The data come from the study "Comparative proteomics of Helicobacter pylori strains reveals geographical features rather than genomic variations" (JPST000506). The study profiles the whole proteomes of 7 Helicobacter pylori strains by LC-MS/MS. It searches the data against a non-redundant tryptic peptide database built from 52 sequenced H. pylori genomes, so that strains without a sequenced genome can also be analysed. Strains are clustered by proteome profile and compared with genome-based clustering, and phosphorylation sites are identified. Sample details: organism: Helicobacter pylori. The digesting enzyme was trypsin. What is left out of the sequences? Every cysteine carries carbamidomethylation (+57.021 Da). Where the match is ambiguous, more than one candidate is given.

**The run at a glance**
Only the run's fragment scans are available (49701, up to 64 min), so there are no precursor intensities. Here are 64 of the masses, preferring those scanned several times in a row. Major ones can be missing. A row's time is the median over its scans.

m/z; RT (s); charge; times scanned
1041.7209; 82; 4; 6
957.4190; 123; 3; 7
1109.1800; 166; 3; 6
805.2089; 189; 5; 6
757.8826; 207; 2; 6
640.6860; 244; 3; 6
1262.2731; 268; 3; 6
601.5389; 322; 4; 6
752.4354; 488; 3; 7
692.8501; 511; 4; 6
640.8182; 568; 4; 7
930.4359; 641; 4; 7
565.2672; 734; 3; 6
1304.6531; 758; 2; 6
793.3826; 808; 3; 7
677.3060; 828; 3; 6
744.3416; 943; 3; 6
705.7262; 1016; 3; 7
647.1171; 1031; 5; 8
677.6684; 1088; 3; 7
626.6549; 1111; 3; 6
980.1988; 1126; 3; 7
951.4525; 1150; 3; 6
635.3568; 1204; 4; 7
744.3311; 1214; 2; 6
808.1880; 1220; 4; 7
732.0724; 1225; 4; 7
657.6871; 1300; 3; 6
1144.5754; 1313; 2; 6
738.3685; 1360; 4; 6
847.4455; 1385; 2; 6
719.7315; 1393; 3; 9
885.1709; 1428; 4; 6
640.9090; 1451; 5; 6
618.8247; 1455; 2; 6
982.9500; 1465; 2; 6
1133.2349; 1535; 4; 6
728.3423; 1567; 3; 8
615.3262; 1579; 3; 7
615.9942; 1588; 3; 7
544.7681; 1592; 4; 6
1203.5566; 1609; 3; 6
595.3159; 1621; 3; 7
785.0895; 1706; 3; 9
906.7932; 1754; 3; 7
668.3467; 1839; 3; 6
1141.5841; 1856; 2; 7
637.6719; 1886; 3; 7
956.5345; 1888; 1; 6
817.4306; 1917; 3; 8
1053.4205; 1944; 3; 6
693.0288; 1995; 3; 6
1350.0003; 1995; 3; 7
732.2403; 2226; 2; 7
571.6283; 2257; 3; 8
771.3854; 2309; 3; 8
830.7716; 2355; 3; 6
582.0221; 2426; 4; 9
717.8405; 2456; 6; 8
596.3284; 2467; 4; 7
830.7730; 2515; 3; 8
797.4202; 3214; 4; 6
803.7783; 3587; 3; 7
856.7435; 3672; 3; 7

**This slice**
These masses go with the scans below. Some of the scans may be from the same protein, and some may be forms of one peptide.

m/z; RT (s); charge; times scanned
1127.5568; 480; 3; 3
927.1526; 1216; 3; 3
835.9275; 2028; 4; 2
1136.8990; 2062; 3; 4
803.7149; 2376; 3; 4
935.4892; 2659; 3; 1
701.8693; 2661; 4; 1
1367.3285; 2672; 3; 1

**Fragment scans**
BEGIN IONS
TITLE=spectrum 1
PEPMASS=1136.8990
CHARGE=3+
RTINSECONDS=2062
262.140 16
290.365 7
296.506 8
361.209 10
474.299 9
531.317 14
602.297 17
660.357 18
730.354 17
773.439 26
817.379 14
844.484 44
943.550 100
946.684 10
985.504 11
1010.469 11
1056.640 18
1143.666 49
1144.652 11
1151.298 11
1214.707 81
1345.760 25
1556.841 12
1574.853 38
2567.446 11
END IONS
Best candidate: LM(+15.99)NNLQSQCTSNINSITQMASIVALEGLVDK
P(correct): 0.99
Ion assignments: 262.140 -> y2+ | 361.209 -> y3+ | 474.299 -> y4+ | 531.317 -> y5+ | 602.297 -> b5+ | 660.357 -> y6+ | 730.354 -> b6+ | 773.439 -> y7+ | 817.379 -> b7+ | 844.484 -> y8+ | 943.550 -> y9+ | 1056.640 -> y10+ | 1143.666 -> y11+ | 1214.707 -> y12+ | 1345.760 -> y13+ | 1556.841 -> y15-H2O+ | 1574.853 -> y15+

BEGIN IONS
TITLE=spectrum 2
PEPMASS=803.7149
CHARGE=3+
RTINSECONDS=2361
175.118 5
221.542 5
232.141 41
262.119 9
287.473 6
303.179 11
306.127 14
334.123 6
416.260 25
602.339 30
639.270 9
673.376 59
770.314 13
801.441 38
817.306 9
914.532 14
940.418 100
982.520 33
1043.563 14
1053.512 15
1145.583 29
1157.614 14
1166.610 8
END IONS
Best candidate: M(+15.99)WSLDDVFNQNELQAWLQR
P(correct): 0.98
Ion assignments: 175.118 -> y1+ | 262.119 -> int FN | 303.179 -> y2+ | 306.127 -> a2+ | 334.123 -> b2+ | 416.260 -> y3+ | 602.339 -> y4+ | 673.376 -> y5+ | 801.441 -> y6+ | 914.532 -> y7+ | 1043.563 -> y8+ | 1157.614 -> y9+

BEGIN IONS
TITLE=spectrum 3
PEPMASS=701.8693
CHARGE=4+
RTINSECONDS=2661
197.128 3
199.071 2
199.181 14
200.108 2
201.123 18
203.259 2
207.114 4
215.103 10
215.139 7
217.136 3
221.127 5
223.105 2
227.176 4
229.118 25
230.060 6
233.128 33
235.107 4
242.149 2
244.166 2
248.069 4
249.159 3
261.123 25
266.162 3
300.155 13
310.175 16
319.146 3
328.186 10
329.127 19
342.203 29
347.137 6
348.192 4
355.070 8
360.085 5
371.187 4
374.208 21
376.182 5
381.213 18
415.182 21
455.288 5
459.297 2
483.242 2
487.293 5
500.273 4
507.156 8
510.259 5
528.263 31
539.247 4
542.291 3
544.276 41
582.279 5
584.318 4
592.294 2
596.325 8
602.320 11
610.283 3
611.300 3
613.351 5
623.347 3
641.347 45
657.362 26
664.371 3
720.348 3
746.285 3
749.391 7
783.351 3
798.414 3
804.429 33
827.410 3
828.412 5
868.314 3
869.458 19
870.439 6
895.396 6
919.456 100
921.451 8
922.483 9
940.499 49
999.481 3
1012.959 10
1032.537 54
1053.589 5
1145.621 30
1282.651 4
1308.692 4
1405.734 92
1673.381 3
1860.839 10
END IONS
Best candidate: LGEDIILDAICSVPYLIDFIYAYK
P(correct): 0.99
Ion assignments: 197.128 -> int VP | 199.181 -> int II-CO | 201.123 -> int DI-CO | 207.114 -> int YA-CO | 227.176 -> int II | 229.118 -> int DI | 230.060 -> int CS-H2O | 233.128 -> int PY-CO | 235.107 -> int YA | 248.069 -> int CS | 261.123 -> int PY | 300.155 -> b3+ | 310.175 -> y2+ | 329.127 -> int CSV-H2O | 342.203 -> int DII | 347.137 -> int CSV | 348.192 -> int IYA | 374.208 -> int PYL | 381.213 -> y3+ | 415.182 -> b4+ | 455.288 -> int DIIL | 487.293 -> int PYLI | 500.273 -> a5+ | 510.259 -> b5-H2O+ | 528.263 -> b5+ | 539.247 -> int DFIY | 544.276 -> y4+ | 602.320 -> int PYLID | 613.351 -> a6+ | 623.347 -> b6-H2O+ | 641.347 -> b6+ | 657.362 -> y5+ | 804.429 -> y6+ | 869.458 -> b8+ | 919.456 -> y7+ | 922.483 -> b9-H2O+ | 940.499 -> b9+ | 1032.537 -> y8+ | 1053.589 -> b10+ | 1145.621 -> y9+ | 1308.692 -> y10+ | 1405.734 -> y11+

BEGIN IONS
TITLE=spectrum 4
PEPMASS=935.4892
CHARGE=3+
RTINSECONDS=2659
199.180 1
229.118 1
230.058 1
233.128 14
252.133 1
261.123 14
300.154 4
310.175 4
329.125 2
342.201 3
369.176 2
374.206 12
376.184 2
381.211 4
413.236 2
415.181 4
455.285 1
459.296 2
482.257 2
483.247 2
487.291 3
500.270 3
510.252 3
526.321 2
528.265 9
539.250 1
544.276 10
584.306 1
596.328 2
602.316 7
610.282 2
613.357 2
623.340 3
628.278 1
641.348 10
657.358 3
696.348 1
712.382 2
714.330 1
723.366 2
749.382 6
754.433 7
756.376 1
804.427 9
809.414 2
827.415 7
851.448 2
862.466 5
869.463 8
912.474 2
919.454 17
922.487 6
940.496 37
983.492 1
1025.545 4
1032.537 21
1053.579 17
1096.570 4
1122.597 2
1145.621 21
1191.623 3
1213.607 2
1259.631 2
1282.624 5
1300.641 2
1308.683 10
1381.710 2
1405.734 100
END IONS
The same neutral mass as scan 3, at another charge and at about the same time. The peaks in common include that scan's y4+, y5+, y6+, y7+, y8+, y9+, y10+ and y11+.
Best candidate: LGEDIILDAICSVPYLIDFIYAYK
P(correct): 0.99
Ion assignments: 229.118 -> int DI | 233.128 -> int PY-CO | 261.123 -> int PY | 300.154 -> b3+ | 310.175 -> y2+ | 342.201 -> int DII | 374.206 -> int PYL | 376.184 -> int IDF | 381.211 -> y3+ | 413.236 -> int ILDA | 415.181 -> b4+ | 455.285 -> int DIIL | 487.291 -> int PYLI | 500.270 -> a5+ | 510.252 -> b5-H2O+ | 528.265 -> b5+ | 539.250 -> int DFIY | 544.276 -> y4+ | 602.316 -> int PYLID | 613.357 -> a6+ | 623.340 -> b6-H2O+ | 641.348 -> b6+ | 657.358 -> y5+ | 749.382 -> int PYLIDF | 754.433 -> b7+ | 804.427 -> y6+ | 851.448 -> b8-H2O+ | 869.463 -> b8+ | 919.454 -> y7+ | 922.487 -> b9-H2O+ | 940.496 -> b9+ | 1032.537 -> y8+ | 1053.579 -> b10+ | 1145.621 -> y9+ | 1213.607 -> b11+ | 1282.624 -> b12-H2O+ | 1300.641 -> b12+ | 1308.683 -> y10+ | 1381.710 -> b13-H2O+ | 1405.734 -> y11+

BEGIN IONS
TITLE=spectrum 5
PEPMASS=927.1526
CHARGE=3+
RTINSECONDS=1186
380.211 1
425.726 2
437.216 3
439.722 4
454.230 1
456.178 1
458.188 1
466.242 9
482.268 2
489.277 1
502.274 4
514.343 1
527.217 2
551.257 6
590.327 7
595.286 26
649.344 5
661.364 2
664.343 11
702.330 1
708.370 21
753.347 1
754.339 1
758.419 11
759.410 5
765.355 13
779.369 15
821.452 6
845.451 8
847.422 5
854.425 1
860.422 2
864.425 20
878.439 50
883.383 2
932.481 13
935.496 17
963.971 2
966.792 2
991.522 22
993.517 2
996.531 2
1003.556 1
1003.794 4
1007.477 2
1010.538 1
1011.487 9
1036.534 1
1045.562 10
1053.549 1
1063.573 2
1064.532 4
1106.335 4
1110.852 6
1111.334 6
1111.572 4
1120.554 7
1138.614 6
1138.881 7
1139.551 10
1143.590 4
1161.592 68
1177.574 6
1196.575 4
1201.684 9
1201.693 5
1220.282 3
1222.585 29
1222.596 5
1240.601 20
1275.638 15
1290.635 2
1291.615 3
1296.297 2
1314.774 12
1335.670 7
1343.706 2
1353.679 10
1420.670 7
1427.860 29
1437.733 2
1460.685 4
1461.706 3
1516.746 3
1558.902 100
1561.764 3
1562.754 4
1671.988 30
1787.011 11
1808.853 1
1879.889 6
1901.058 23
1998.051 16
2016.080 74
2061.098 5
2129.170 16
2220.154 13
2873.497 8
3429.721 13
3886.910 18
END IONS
Best candidate: no confident match

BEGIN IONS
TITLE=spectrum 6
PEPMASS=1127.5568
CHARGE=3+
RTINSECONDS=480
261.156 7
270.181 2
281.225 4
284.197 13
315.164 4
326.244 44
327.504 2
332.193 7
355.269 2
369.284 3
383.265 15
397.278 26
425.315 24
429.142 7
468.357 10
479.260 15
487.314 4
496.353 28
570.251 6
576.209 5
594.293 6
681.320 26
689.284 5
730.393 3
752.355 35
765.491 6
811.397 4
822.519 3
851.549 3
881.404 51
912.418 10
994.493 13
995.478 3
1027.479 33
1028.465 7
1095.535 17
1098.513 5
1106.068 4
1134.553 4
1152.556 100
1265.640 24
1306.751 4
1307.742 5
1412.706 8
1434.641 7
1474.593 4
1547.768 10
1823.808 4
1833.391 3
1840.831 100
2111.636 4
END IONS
Best candidate: VILVAPTAGAGDLQTDWEDFLGTLESSDFANK
P(correct): 0.90
Ion assignments: 261.156 -> y2+ | 284.197 -> int LVA | 315.164 -> y3-NH3+ | 326.244 -> b3+ | 332.193 -> y3+ | 425.315 -> b4+ | 468.357 -> a5+ | 479.260 -> y4+ | 496.353 -> b5+ | 594.293 -> y5+ | 681.320 -> y6+ | 765.491 -> b8+ | 822.519 -> b9+ | 1306.751 -> b14+ | 1434.641 -> y27-NH3++ | 1840.831 -> y16-H2O+

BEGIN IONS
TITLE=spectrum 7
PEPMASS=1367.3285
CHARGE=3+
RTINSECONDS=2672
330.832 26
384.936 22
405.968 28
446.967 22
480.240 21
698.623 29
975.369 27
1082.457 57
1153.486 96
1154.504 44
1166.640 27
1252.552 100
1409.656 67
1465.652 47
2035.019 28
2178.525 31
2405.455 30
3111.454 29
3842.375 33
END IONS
Best candidate: IFDLNVPILGICYGM(+15.99)QYLVDFFGGVVACANEQEFGK
P(correct): 0.55
Ion assignments: 480.240 -> y4+ | 1082.457 -> y9+ | 1153.486 -> y10+ | 1252.552 -> y11+ | 1465.652 -> y14+

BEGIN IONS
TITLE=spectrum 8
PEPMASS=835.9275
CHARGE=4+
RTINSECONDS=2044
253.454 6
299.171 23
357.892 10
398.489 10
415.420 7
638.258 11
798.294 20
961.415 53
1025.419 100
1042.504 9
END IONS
Best candidate: INAIGGLNALKPDGAFYLFINIGGLCGGDSM(+15.99)R
P(correct): 0.60
Ion assignments: 299.171 -> b3+ | 638.258 -> y6+ | 798.294 -> y7+ | 961.415 -> y10-CH4SO+ | 1025.419 -> y10+

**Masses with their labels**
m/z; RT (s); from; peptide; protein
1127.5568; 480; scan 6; VILVAPTAGAGDLQTDWEDFLGTLESSDFANK; a variant or close relative of fldA
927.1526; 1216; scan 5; unknown; -
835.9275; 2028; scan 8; INAIGGLNALKPDGAFYLFINIGGLCGGDSM(+15.99)R (uncertain); Aminotransferase (A0A2A6XFW0), if the peptide is right
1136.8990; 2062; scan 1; LM(+15.99)NNLQSQCTSNINSITQMASIVALEGLVDK; Aminotransferase (A0A2A6XFW0)
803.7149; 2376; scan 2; M(+15.99)WSLDDVFNQNELQAWLQR; a variant or close relative of DNA ligase (A0A2T6VLJ0)
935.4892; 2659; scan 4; LGEDIILDAICSVPYLIDFIYAYK; rpoD
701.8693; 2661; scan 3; LGEDIILDAICSVPYLIDFIYAYK; rpoD
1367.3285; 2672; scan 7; IFDLNVPILGICYGM(+15.99)QYLVDFFGGVVACANEQEFGK (uncertain); a variant or close relative of guaA, if the peptide is right